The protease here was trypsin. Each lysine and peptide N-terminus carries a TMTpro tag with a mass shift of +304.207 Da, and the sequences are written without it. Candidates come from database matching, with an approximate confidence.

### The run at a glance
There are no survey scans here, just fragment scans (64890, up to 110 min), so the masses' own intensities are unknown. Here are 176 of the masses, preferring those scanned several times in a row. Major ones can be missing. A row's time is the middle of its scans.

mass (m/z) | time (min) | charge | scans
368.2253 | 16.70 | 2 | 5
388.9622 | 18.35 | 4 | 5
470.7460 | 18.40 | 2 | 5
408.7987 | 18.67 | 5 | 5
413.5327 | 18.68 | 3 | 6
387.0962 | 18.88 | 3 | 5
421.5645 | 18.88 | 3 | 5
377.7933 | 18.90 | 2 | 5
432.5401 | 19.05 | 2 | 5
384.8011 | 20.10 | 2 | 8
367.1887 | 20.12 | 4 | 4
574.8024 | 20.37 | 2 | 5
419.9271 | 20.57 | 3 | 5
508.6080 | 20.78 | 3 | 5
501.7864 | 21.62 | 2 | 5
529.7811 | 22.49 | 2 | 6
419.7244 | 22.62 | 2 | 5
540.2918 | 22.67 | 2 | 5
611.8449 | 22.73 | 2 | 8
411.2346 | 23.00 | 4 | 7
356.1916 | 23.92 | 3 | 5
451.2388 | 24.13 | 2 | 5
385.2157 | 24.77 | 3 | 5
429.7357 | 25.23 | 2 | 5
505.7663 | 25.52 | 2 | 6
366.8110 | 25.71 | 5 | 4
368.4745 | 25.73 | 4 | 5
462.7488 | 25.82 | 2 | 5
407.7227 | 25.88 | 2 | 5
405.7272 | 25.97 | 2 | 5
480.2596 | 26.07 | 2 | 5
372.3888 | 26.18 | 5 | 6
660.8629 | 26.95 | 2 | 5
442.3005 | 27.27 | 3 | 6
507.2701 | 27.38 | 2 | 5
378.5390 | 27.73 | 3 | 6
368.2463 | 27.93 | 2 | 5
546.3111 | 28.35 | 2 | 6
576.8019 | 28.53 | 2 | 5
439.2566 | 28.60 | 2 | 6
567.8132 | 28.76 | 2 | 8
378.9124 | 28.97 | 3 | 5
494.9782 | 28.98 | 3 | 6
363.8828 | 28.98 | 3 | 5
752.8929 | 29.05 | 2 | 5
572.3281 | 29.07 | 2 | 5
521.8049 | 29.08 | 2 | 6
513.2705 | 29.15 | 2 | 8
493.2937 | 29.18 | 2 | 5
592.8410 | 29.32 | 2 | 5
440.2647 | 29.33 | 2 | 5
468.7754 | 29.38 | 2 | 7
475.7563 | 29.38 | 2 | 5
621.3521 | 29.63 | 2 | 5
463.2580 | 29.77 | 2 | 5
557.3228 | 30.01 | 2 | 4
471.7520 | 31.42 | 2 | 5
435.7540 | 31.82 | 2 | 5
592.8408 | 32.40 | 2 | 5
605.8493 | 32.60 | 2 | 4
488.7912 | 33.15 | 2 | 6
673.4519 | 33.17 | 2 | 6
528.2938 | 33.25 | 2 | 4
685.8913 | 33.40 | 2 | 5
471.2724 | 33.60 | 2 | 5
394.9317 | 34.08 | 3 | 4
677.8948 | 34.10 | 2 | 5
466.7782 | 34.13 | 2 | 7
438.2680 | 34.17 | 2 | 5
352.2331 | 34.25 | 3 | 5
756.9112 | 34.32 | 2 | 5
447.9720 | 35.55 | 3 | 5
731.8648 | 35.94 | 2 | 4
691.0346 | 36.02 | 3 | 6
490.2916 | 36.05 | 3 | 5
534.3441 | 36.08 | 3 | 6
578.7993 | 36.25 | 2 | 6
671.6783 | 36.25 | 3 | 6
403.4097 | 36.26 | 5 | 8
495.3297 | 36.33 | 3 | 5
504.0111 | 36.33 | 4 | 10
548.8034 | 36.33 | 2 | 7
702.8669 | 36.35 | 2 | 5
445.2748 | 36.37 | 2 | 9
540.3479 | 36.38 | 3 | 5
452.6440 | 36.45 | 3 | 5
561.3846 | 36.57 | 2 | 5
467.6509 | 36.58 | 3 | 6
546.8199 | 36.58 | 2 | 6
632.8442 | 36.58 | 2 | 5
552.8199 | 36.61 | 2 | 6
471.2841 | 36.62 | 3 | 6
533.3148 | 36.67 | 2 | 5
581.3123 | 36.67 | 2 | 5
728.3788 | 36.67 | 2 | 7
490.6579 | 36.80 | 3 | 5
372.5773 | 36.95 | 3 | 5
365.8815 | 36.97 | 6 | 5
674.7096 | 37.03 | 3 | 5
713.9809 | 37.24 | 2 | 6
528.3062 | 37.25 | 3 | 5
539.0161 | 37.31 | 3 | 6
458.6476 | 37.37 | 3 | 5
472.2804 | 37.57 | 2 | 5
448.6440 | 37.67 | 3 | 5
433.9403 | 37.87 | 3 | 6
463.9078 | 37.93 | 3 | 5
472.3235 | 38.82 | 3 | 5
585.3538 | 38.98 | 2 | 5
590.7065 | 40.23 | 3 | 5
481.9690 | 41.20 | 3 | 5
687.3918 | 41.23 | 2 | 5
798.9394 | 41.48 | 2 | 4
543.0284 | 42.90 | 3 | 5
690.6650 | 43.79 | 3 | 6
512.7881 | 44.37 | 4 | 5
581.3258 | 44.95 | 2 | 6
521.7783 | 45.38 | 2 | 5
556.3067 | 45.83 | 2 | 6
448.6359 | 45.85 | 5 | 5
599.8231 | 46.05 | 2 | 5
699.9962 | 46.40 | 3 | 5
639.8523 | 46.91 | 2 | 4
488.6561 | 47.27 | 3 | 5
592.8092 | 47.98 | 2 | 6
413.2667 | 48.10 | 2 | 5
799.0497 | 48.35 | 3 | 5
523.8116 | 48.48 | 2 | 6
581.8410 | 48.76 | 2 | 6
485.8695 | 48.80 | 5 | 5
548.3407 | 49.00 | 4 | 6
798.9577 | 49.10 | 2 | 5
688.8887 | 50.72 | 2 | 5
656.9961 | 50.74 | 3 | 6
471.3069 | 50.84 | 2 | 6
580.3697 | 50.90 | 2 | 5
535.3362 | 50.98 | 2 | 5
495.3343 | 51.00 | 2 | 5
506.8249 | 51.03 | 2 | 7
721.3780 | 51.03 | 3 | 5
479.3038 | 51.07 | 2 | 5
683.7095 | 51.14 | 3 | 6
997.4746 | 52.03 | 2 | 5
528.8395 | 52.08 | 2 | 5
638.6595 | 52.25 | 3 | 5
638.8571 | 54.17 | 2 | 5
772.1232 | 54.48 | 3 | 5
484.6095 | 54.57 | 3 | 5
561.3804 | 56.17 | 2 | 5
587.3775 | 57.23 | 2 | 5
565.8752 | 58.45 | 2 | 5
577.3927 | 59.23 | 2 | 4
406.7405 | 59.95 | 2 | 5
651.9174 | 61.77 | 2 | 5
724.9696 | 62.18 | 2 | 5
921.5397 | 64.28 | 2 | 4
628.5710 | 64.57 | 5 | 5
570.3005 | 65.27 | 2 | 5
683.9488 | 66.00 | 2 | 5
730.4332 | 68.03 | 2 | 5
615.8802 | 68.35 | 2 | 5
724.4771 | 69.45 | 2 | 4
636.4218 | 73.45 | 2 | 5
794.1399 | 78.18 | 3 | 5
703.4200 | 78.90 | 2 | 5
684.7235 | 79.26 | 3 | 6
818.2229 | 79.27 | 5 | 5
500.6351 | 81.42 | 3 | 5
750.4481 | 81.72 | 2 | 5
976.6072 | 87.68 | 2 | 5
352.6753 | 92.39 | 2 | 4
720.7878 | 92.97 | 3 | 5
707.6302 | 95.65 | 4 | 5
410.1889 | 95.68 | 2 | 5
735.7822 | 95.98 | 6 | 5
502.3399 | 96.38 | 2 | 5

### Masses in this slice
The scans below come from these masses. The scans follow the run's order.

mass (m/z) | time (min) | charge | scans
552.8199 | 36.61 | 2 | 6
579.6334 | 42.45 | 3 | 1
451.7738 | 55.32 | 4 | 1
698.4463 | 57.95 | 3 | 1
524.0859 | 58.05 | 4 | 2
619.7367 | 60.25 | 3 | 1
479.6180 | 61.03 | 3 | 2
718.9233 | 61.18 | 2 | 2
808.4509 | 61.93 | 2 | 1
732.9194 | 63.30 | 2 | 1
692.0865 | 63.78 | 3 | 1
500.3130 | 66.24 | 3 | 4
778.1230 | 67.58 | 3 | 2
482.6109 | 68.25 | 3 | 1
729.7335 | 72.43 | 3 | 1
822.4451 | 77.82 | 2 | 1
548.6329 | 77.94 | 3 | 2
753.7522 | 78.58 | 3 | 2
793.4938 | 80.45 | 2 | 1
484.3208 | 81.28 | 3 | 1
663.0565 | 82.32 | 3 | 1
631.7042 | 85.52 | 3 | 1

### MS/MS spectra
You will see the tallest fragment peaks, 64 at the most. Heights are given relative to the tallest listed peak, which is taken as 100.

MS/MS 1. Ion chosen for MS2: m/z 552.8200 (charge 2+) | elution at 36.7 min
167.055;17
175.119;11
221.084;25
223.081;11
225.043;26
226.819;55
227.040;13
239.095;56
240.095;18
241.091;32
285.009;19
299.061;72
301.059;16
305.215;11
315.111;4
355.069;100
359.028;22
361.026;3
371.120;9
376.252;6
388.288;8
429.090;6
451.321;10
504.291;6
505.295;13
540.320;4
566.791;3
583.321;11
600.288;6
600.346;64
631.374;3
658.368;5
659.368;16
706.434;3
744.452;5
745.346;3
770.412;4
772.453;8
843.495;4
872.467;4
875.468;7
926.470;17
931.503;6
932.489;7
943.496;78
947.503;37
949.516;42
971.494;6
Peptide call: AEPGLASR
ID confidence: 0.90
Labelled peaks: y1 175.119, tag ion 305.215, b1 376.252, b2 505.295, y6-NH3 583.321, y6 600.346, a4 631.374, b4 659.368, b5 772.453, b6 843.495

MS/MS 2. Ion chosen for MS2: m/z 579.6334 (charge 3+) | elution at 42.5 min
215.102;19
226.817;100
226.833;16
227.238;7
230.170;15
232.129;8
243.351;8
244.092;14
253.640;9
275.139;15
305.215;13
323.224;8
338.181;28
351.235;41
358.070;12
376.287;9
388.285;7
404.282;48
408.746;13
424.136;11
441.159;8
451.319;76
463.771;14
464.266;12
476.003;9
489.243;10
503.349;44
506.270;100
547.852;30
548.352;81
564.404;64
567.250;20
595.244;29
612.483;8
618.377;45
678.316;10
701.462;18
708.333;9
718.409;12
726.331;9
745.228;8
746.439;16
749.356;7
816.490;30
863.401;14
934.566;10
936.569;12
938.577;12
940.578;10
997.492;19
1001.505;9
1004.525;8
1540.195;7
Peptide call: VVDQQNAGDPAYR
ID confidence: 0.99
Labelled peaks: internal AGD 244.092, y4++ 253.640, tag ion 305.215, y2 338.181, a1 376.287, b1 404.282, y4-NH3 489.243, b2 503.349, y4 506.270, b3 618.377, y6 678.316, b4 746.439, y7 749.356, y8 863.401

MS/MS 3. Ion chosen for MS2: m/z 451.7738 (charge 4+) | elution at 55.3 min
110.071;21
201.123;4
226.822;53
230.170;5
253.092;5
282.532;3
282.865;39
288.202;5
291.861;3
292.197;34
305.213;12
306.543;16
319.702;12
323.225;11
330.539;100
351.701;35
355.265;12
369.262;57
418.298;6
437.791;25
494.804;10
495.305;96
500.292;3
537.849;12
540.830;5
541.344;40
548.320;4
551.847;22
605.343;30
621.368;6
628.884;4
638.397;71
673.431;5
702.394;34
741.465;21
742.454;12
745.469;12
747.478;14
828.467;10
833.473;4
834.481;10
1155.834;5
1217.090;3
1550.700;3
Peptide call: KHDLPGLM[Oxidation]LR
ID confidence: 0.99
Labelled peaks: H immonium 110.071, internal HD 253.092, y2 288.202, b2+++ 292.197, tag ion 305.213, y6-CH4SO++ 319.702, b3+++ 330.539, y6++ 351.701, b1++ 369.262, b2++ 437.791, b3++ 495.305, y5-CH4SO 541.344, y4 548.320, b4++ 551.847, y5 605.343, b6++ 628.884, y6-CH4SO 638.397, y6 702.394

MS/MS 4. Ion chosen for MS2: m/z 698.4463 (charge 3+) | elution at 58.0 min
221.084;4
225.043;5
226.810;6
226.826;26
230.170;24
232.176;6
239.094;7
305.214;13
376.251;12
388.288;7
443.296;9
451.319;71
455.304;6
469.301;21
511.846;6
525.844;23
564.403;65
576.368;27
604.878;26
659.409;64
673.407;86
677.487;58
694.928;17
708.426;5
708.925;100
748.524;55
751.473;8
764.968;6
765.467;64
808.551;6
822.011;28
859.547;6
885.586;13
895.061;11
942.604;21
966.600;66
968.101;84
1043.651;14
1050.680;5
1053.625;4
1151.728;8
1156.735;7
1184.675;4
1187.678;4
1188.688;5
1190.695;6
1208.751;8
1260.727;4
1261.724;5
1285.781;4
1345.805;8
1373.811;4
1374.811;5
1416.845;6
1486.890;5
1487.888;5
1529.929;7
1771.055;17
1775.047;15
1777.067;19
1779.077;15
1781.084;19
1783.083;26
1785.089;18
Peptide call: AKELTGHALLK
ID confidence: 0.99
Labelled peaks: tag ion 305.214, b1 376.251, y5++ 443.296, y1 451.319, b3++ 469.301, b4++ 525.844, y2 564.403, b5++ 576.368, b6++ 604.878, b7++ 673.407, y3 677.487, b8++ 708.925, y4 748.524, b9++ 765.467, b2 808.551, b10++ 822.011, y10++ 859.547, y5 885.586, y6 942.604, y7 1043.651, b4 1050.680, b5 1151.728, y8 1156.735, b6 1208.751, y9 1285.781, b7 1345.805, b8 1416.845, b9 1529.929

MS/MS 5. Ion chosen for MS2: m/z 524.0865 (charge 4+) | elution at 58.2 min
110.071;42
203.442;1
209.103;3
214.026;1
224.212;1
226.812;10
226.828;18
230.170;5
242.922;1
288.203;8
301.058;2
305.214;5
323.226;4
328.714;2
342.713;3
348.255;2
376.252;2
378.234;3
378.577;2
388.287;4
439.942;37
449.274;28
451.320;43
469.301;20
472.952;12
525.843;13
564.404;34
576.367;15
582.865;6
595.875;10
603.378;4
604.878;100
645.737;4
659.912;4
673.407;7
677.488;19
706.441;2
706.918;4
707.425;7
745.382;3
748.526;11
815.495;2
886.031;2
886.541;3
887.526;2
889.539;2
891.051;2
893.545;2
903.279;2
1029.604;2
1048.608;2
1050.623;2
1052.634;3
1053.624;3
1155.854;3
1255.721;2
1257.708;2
Same neutral mass as scan 4, at another charge and at about the same time. Shared peaks include that scan's b4++, b5++, b6++, b7++, y1, y2, y3 and y4.
Peptide call: AKELTGHALLK
ID confidence: 0.99
Labelled peaks: H immonium 110.071, internal HA 209.103, tag ion 305.214, a1 348.255, b1 376.252, b7+++ 449.274, y1 451.320, b3++ 469.301, b8+++ 472.952, b4++ 525.843, y2 564.404, b5++ 576.367, b6-H2O++ 595.875, b6++ 604.878, b7++ 673.407, y3 677.488, y4 748.526

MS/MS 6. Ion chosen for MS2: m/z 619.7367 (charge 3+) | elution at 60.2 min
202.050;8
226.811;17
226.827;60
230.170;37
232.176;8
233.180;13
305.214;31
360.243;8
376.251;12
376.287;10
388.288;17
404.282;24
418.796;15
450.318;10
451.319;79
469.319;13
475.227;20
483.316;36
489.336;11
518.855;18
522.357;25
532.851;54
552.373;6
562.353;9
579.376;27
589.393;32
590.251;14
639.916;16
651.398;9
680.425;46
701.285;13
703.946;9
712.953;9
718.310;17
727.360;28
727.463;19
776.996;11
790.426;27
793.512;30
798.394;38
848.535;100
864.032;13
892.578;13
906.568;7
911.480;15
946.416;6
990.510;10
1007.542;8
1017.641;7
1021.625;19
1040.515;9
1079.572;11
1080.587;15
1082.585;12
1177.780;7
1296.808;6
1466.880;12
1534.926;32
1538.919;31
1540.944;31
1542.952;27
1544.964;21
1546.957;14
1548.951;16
Peptide call: VKEVLTQK
ID confidence: 0.99
Labelled peaks: tag ion 305.214, a1 376.287, b1 404.282, b2++ 418.796, y1 451.319, b3++ 483.316, b4++ 532.851, y2-NH3 562.353, y2 579.376, b5++ 589.393, b6++ 639.916, y3 680.425, b7++ 703.946, y7++ 727.463, y4 793.512, y5 892.578, y6 1021.625, b5 1177.780

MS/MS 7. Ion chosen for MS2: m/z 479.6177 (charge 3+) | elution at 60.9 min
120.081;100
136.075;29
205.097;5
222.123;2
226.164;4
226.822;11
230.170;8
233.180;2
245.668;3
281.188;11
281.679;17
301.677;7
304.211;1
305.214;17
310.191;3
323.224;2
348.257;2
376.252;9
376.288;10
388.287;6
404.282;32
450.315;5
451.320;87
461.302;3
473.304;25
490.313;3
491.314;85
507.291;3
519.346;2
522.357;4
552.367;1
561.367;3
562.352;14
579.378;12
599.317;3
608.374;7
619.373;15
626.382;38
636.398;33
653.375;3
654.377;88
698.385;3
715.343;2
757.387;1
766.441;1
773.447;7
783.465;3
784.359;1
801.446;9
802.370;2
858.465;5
Peptide call: VSYFGQK
ID confidence: 0.99
Labelled peaks: F immonium 120.081, Y immonium 136.075, internal FG 205.097, y1++ 226.164, y2-NH3++ 281.679, tag ion 305.214, y3-NH3++ 310.191, a1 376.288, b1 404.282, y1 451.320, b2-H2O 473.304, b2 491.314, y2-H2O 561.367, y2-NH3 562.352, y2 579.378, y3-NH3 619.373, a3 626.382, y3 636.398, b3 654.377, y4-NH3 766.441, a4 773.447, y4 783.465, b4 801.446, b5 858.465

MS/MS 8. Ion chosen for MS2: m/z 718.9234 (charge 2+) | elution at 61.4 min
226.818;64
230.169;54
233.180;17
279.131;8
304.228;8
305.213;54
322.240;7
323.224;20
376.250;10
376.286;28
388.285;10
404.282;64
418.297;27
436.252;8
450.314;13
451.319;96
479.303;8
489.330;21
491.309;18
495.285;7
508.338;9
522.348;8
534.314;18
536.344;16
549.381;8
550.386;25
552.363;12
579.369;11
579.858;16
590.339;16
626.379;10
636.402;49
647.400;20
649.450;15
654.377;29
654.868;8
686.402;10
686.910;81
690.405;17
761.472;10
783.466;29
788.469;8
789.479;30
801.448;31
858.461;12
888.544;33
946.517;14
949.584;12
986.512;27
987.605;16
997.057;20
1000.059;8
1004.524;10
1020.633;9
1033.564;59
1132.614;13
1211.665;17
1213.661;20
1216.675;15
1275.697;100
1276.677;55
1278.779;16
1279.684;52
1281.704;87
The same neutral mass as scan 7, at another charge. The peaks in common include scan 7's b2, b3, b4, b5, y1, y2, y3 and y4.
Peptide call: VSYFGQK
ID confidence: 0.99
Labelled peaks: tag ion 305.213, a1 376.286, b1 404.282, y1 451.319, b2 491.309, y2 579.369, a3 626.379, y3 636.402, b3 654.377, y4 783.466, b4 801.448, b5 858.461, y5 946.517, b6 986.512, y6 1033.564
Probable second peptide in the scan: LASNVVVK, 2+, precursor 719.47. Ions: y2 550.386, b4 690.405, b5 789.479, b6 888.544, y7 1020.633

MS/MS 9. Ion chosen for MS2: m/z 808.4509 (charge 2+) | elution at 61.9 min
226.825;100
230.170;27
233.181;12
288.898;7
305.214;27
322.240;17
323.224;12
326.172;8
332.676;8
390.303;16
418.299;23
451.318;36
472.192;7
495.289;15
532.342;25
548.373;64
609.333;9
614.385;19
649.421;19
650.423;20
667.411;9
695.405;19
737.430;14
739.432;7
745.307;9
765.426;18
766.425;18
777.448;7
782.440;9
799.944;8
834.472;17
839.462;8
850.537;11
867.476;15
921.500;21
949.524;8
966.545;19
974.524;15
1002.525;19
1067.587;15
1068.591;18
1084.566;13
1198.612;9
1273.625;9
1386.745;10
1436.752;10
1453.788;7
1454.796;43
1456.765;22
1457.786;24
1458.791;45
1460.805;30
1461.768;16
Peptide call: LNYSGYYK
ID confidence: 0.99
Labelled peaks: tag ion 305.214, a1 390.303, b1 418.299, y1 451.318, b2 532.342, y2 614.385, a3 667.411, b3 695.405, y3 777.448, b4 782.440, precursor-NH3++ 799.944, y4 834.472, b5 839.462, y5 921.500, a6 974.524, b6 1002.525, y6 1084.566, y7 1198.612

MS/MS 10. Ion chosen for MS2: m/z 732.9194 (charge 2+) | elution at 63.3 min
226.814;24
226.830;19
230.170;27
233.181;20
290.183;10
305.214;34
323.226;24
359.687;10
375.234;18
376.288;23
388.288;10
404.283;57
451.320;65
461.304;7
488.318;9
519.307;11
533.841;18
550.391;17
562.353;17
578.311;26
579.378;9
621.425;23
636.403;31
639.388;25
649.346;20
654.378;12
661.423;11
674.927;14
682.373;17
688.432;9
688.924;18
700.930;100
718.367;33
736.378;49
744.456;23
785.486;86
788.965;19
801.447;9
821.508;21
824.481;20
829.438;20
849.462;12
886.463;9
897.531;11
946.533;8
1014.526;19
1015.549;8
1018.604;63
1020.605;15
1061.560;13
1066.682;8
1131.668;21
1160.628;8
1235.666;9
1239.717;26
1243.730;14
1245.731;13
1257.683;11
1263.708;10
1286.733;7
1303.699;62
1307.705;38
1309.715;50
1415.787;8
Compared with scan 8, the neutral mass is about 27.99 Da heavier. The peaks in common include that scan's b1, y1, y2, y3 and y5. Moved by the same mass: that scan's b2 to 519.307, b3 to 682.373, b4 to 829.438, b5 to 886.463, b6 to 1014.526.
Peptide call: VS[Formyl]YFGQK
ID confidence: 0.90
Labelled peaks: tag ion 305.214, a1 376.288, b1 404.283, y1 451.320, b2 519.307, y2-NH3 562.353, y2 579.378, y3 636.403, a3 654.378, b3 682.373, a4 801.447, b4 829.438, b5 886.463, y5 946.533, b6 1014.526, y6 1061.560

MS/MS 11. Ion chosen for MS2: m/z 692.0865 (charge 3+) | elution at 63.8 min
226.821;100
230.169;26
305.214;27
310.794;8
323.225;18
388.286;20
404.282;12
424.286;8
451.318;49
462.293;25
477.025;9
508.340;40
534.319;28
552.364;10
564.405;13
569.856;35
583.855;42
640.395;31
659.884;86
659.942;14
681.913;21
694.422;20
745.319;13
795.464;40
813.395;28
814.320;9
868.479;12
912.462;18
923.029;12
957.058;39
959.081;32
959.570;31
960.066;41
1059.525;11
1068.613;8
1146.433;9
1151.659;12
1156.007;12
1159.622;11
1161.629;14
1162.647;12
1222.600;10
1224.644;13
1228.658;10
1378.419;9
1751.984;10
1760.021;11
Peptide call: KADGSVITWGK
ID confidence: 0.99
Labelled peaks: tag ion 305.214, y1 451.318, b3++ 462.293, y2 508.340, b5++ 534.319, b6++ 583.855, b7++ 640.395, b8-H2O++ 681.913, y3 694.422, y4 795.464, y8 1151.659

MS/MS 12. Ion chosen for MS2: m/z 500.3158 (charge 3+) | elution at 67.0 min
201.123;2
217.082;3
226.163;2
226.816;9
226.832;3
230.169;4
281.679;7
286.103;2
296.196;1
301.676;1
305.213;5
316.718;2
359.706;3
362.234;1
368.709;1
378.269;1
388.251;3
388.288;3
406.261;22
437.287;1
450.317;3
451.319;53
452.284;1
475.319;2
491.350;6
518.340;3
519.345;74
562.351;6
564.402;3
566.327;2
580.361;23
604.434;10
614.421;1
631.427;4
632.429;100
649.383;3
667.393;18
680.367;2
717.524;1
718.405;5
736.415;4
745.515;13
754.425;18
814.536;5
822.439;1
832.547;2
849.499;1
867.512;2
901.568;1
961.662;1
Peptide call: TLLLSSEK
ID confidence: 0.99
Labelled peaks: internal LS 201.123, internal SE 217.082, y1++ 226.163, y2-H2O++ 281.679, tag ion 305.213, y4-H2O++ 368.709, a1 378.269, b1 406.261, y1 451.319, a2 491.350, b2 519.345, y2-H2O 562.351, y2 580.361, a3 604.434, b3-H2O 614.421, b3 632.429, y3-H2O 649.383, y3 667.393, y4-H2O 736.415, b4 745.515, y4 754.425, b5-H2O 814.536, b5 832.547, y5-H2O 849.499, y5 867.512, b6-H2O 901.568

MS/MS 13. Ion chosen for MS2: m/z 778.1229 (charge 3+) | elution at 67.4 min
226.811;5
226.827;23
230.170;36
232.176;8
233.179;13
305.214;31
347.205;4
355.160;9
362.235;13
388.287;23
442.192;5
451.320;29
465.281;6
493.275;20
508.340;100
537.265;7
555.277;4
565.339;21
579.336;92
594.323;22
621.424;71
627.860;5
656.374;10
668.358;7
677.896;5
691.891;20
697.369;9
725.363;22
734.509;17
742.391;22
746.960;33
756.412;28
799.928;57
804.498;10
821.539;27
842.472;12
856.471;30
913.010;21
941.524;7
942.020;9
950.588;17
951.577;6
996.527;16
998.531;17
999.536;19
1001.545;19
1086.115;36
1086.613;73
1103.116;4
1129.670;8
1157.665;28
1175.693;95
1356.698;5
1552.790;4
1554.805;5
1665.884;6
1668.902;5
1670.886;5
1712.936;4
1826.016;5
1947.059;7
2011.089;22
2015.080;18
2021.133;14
Peptide call: GMTMKPGAESIIGK
ID confidence: 0.99
Labelled peaks: tag ion 305.214, internal PGAE 355.160, b1 362.235, internal PGAES 442.192, y1 451.320, a2 465.281, b2 493.275, y2 508.340, internal PGAESI 555.277, b5++ 579.336, b3 594.323, y3 621.424, b6++ 627.860, b7++ 656.374, b8++ 691.891, a4 697.369, b4 725.363, y4 734.509, b9++ 756.412, b10++ 799.928, y10++ 804.498, y5 821.539, b11++ 856.471, b12++ 913.010, b13++ 941.524, b13++ M+1 942.020, y6 950.588, a5 1129.670, b5 1157.665, y9 1175.693

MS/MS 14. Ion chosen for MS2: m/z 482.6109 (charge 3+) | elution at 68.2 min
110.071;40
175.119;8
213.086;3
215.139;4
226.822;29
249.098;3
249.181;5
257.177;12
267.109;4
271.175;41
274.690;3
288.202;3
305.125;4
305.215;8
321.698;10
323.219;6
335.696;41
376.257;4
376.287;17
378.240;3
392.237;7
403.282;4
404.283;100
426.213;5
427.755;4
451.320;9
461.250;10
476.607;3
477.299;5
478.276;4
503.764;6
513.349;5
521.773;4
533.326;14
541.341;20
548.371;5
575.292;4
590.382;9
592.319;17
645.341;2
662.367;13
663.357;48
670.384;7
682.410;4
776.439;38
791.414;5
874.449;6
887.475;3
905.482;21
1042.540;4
Peptide call: VHELANW[Trp->Kynurenin]LR
ID confidence: 0.90
Labelled peaks: H immonium 110.071, y1 175.119, internal HE-H2O 249.098, internal HE 267.109, b2++ 271.175, y2 288.202, internal NW[Trp->Kynurenin] 305.125, tag ion 305.215, b3++ 335.696, a1 376.287, b4++ 392.237, b1 404.283, b5++ 427.755, y3-NH3 461.250, precursor-H2O+++ 476.607, y3 478.276, a2 513.349, y8++ 521.773, b2 541.341, y4-NH3 575.292, y4 592.319, y5 663.357, b3 670.384, y6 776.439, y7-H2O 887.475, y7 905.482, y8 1042.540

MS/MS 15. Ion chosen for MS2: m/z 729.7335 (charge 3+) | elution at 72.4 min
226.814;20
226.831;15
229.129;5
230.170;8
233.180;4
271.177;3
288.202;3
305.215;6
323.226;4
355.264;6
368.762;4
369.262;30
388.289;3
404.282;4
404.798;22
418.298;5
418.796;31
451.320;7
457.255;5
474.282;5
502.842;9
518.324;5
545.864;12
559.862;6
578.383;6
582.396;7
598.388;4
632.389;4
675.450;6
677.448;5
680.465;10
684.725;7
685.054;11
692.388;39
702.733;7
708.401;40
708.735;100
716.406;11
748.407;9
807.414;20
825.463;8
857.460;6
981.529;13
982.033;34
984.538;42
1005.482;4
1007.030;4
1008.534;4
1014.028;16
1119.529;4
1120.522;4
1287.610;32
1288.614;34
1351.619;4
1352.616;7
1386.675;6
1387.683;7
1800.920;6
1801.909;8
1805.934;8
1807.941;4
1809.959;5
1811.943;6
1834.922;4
Peptide call: KVPANM[Oxidation]DDFAWLR
ID confidence: 0.99
Labelled peaks: y3-NH3++ 229.129, y2-NH3 271.177, y2 288.202, tag ion 305.215, b1++ 369.262, b2++ 418.796, y3-NH3 457.255, y3 474.282, b4++ 502.842, b5++ 559.862, y5 692.388, precursor-CH4SO+++ 708.401, precursor-CH4SO+++ M+1 708.735, b8++ 748.407, y6 807.414, b10++ 857.460, y8-CH4SO 1005.482, y9-CH4SO 1119.529, y11-CH4SO 1287.610, y11-CH4SO M+1 1288.614, y11 1351.619, y11 M+1 1352.616, y12-CH4SO 1386.675, y12-CH4SO M+1 1387.683

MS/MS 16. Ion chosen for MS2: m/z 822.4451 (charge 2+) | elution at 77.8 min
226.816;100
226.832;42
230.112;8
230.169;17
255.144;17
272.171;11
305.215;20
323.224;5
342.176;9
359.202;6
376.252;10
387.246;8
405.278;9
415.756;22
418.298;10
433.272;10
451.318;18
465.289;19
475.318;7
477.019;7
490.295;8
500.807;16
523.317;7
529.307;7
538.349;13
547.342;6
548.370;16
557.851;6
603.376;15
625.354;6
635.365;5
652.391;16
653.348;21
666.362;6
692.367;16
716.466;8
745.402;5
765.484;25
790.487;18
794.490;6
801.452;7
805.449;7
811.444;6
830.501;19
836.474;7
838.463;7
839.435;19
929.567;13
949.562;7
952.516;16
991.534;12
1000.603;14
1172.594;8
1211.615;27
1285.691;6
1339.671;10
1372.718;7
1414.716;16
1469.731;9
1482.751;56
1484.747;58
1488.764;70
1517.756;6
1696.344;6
Peptide call: QGYWIYGLSPR
ID confidence: 0.99
Labelled peaks: y2-NH3 255.144, y2 272.171, tag ion 305.215, y3-NH3 342.176, y3 359.202, a1 405.278, b1 433.272, b2 490.295, y5 529.307, a3 625.354, y6 692.367, y7 805.449, a4 811.444, b4 839.435, b5 952.516, y8 991.534, b7 1172.594, y10 1211.615, b8 1285.691, b9 1372.718

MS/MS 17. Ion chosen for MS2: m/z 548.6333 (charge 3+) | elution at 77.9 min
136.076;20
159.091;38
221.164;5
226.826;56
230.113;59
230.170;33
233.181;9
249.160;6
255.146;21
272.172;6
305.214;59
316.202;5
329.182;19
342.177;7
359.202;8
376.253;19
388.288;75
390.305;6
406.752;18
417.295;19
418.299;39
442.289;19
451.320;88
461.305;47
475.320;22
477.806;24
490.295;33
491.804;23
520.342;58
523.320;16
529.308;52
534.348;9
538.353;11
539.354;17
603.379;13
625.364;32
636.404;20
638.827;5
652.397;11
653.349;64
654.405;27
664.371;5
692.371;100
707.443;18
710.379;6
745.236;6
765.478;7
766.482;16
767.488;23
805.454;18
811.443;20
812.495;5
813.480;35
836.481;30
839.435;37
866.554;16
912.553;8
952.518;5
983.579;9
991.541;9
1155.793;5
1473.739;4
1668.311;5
Same neutral mass as scan 16, in a different charge state and at about the same time. Shared peaks include that scan's b4, b5, y2, y3, y5, y6, y7 and y8.
Peptide call: QGYWIYGLSPR
ID confidence: 0.99
Labelled peaks: Y immonium 136.076, W immonium 159.091, y2-NH3 255.146, y2 272.172, tag ion 305.214, y3-NH3 342.177, y3 359.202, b2 490.295, y5 529.308, a3 625.364, b3 653.349, y6 692.371, y7 805.454, a4 811.443, b4 839.435, b5 952.518, y8 991.541

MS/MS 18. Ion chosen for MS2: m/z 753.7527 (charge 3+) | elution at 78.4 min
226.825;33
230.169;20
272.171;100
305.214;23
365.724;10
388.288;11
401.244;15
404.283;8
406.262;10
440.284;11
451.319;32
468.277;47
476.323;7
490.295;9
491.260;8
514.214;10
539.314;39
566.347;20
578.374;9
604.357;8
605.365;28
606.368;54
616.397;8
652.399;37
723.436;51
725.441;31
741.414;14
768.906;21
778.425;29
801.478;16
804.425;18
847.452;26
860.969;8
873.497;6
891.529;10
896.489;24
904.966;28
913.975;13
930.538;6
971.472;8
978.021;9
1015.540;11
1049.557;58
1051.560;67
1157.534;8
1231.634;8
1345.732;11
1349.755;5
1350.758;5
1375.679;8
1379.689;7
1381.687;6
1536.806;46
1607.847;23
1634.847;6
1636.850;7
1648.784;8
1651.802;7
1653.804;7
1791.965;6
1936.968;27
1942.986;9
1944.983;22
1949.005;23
Peptide call: YAIAPAFTWRPDDK
ID confidence: 0.99
Labelled peaks: tag ion 305.214, a1 440.284, y1 451.319, b1 468.277, b2 539.314, y2 566.347, b3 652.399, b4 723.436, b10++ 741.414, y10++ 768.906, y4 778.425, y11++ 804.425, b12++ 847.452, y12++ 860.969, b6 891.529, y13++ 896.489, b13++ 904.966, y10 1536.806, y11 1607.847, y13 1791.965

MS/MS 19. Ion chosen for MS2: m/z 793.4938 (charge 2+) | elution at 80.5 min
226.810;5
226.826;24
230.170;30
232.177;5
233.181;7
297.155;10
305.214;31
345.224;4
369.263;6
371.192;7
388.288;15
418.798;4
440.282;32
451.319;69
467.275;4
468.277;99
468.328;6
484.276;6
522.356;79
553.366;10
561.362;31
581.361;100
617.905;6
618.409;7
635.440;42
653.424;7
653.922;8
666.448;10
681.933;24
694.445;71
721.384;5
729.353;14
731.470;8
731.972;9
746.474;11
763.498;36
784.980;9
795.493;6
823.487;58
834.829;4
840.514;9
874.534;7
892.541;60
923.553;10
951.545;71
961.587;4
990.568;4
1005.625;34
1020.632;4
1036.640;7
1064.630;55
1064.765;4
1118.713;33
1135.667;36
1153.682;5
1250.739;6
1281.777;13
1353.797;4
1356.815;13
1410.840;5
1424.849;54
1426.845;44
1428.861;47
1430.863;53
Peptide call: YLIEQLAK
ID confidence: 0.99
Labelled peaks: tag ion 305.214, internal IEQ 371.192, a1 440.282, y1 451.319, b1 468.277, internal LIEQ 484.276, y2 522.356, a2 553.366, b2 581.361, y3-NH3 618.409, y3 635.440, a3 666.448, b3 694.445, y4-NH3 746.474, y4 763.498, precursor-NH3++ 784.980, a4 795.493, b4 823.487, y5-H2O 874.534, y5 892.541, a5 923.553, b5 951.545, y6 1005.625, a6 1036.640, b6 1064.630, y7 1118.713, b7 1135.667

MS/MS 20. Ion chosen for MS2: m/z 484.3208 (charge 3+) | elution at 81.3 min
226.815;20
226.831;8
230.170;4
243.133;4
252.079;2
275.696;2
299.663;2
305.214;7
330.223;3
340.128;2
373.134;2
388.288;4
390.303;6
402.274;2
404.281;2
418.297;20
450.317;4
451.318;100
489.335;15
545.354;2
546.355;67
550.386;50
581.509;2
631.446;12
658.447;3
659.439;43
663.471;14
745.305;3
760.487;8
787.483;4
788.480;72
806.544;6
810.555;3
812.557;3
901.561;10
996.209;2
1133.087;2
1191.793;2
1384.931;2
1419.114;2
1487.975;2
Peptide call: LAGLELVK
ID confidence: 0.99
Labelled peaks: internal LE 243.133, y2++ 275.696, tag ion 305.214, a1 390.303, b1 418.297, y1 451.318, b2 489.335, b3 546.355, y2 550.386, a4 631.446, b4 659.439, y3 663.471, a5 760.487, b5 788.480, b6 901.561

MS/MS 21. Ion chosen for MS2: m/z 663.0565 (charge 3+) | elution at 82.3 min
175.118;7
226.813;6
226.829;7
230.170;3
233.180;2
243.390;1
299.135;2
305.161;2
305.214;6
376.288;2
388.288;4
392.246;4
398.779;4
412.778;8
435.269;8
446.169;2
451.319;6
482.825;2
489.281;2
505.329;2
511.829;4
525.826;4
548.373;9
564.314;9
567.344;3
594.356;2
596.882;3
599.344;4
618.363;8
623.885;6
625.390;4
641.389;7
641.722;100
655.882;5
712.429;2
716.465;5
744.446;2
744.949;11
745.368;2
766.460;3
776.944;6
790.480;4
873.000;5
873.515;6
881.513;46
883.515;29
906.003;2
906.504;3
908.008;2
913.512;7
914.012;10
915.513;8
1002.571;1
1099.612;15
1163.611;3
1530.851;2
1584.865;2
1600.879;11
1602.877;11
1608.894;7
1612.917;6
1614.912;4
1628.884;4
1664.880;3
Peptide call: SKPEM[Oxidation]LIELFR
ID confidence: 0.90
Labelled peaks: y1 175.118, y2-NH3 305.161, tag ion 305.214, b1 392.246, b2++ 412.778, y3 435.269, b4++ 525.826, y4 564.314, b5++ 599.344, precursor-CH4SO+++ 641.722, b6++ 655.882, b7++ 712.429, b8++ 776.944, y6 790.480, y7-CH4SO 873.515, y9-CH4SO 1099.612, y9 1163.611

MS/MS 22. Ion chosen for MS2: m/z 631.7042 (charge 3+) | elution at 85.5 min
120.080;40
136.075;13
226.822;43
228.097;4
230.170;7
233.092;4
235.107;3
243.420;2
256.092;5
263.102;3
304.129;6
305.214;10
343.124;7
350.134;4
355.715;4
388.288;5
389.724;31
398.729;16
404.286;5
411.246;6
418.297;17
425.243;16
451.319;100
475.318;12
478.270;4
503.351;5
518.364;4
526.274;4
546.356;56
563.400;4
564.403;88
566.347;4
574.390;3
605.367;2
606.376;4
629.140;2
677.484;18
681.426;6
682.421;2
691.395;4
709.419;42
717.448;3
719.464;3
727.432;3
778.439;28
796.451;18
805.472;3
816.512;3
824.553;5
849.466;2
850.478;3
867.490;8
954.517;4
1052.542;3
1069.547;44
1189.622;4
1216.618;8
Peptide call: LGAYSASDFLLK
ID confidence: 0.99
Labelled peaks: F immonium 120.080, Y immonium 136.075, internal AY 235.107, internal DF 263.102, tag ion 305.214, internal SDF 350.134, b1 418.297, y1 451.319, b2 475.318, a3 518.364, b3 546.356, y2 564.403, y3 677.484, a4 681.426, b4 709.419, b5-H2O 778.439, b5 796.451, y4 824.553, b6 867.490, b7 954.517, b8 1069.547, b9 1216.618

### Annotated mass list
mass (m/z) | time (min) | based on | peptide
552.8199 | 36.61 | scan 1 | AEPGLASR
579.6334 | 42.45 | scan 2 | VVDQQNAGDPAYR
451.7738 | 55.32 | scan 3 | KHDLPGLM[Oxidation]LR
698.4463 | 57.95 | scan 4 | AKELTGHALLK
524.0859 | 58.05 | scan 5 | AKELTGHALLK
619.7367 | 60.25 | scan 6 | VKEVLTQK
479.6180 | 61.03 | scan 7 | VSYFGQK
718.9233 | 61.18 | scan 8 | VSYFGQK
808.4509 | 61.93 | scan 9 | LNYSGYYK
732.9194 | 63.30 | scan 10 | VS[Formyl]YFGQK
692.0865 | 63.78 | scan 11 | KADGSVITWGK
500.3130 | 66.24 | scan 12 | TLLLSSEK
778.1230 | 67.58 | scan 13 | GMTMKPGAESIIGK
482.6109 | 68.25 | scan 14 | VHELANW[Trp->Kynurenin]LR
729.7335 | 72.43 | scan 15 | KVPANM[Oxidation]DDFAWLR
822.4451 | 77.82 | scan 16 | QGYWIYGLSPR
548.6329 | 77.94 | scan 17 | QGYWIYGLSPR
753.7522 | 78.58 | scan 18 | YAIAPAFTWRPDDK
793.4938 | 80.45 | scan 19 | YLIEQLAK
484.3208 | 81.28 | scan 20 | LAGLELVK
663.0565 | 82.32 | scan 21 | SKPEM[Oxidation]LIELFR
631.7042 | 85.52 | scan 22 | LGAYSASDFLLK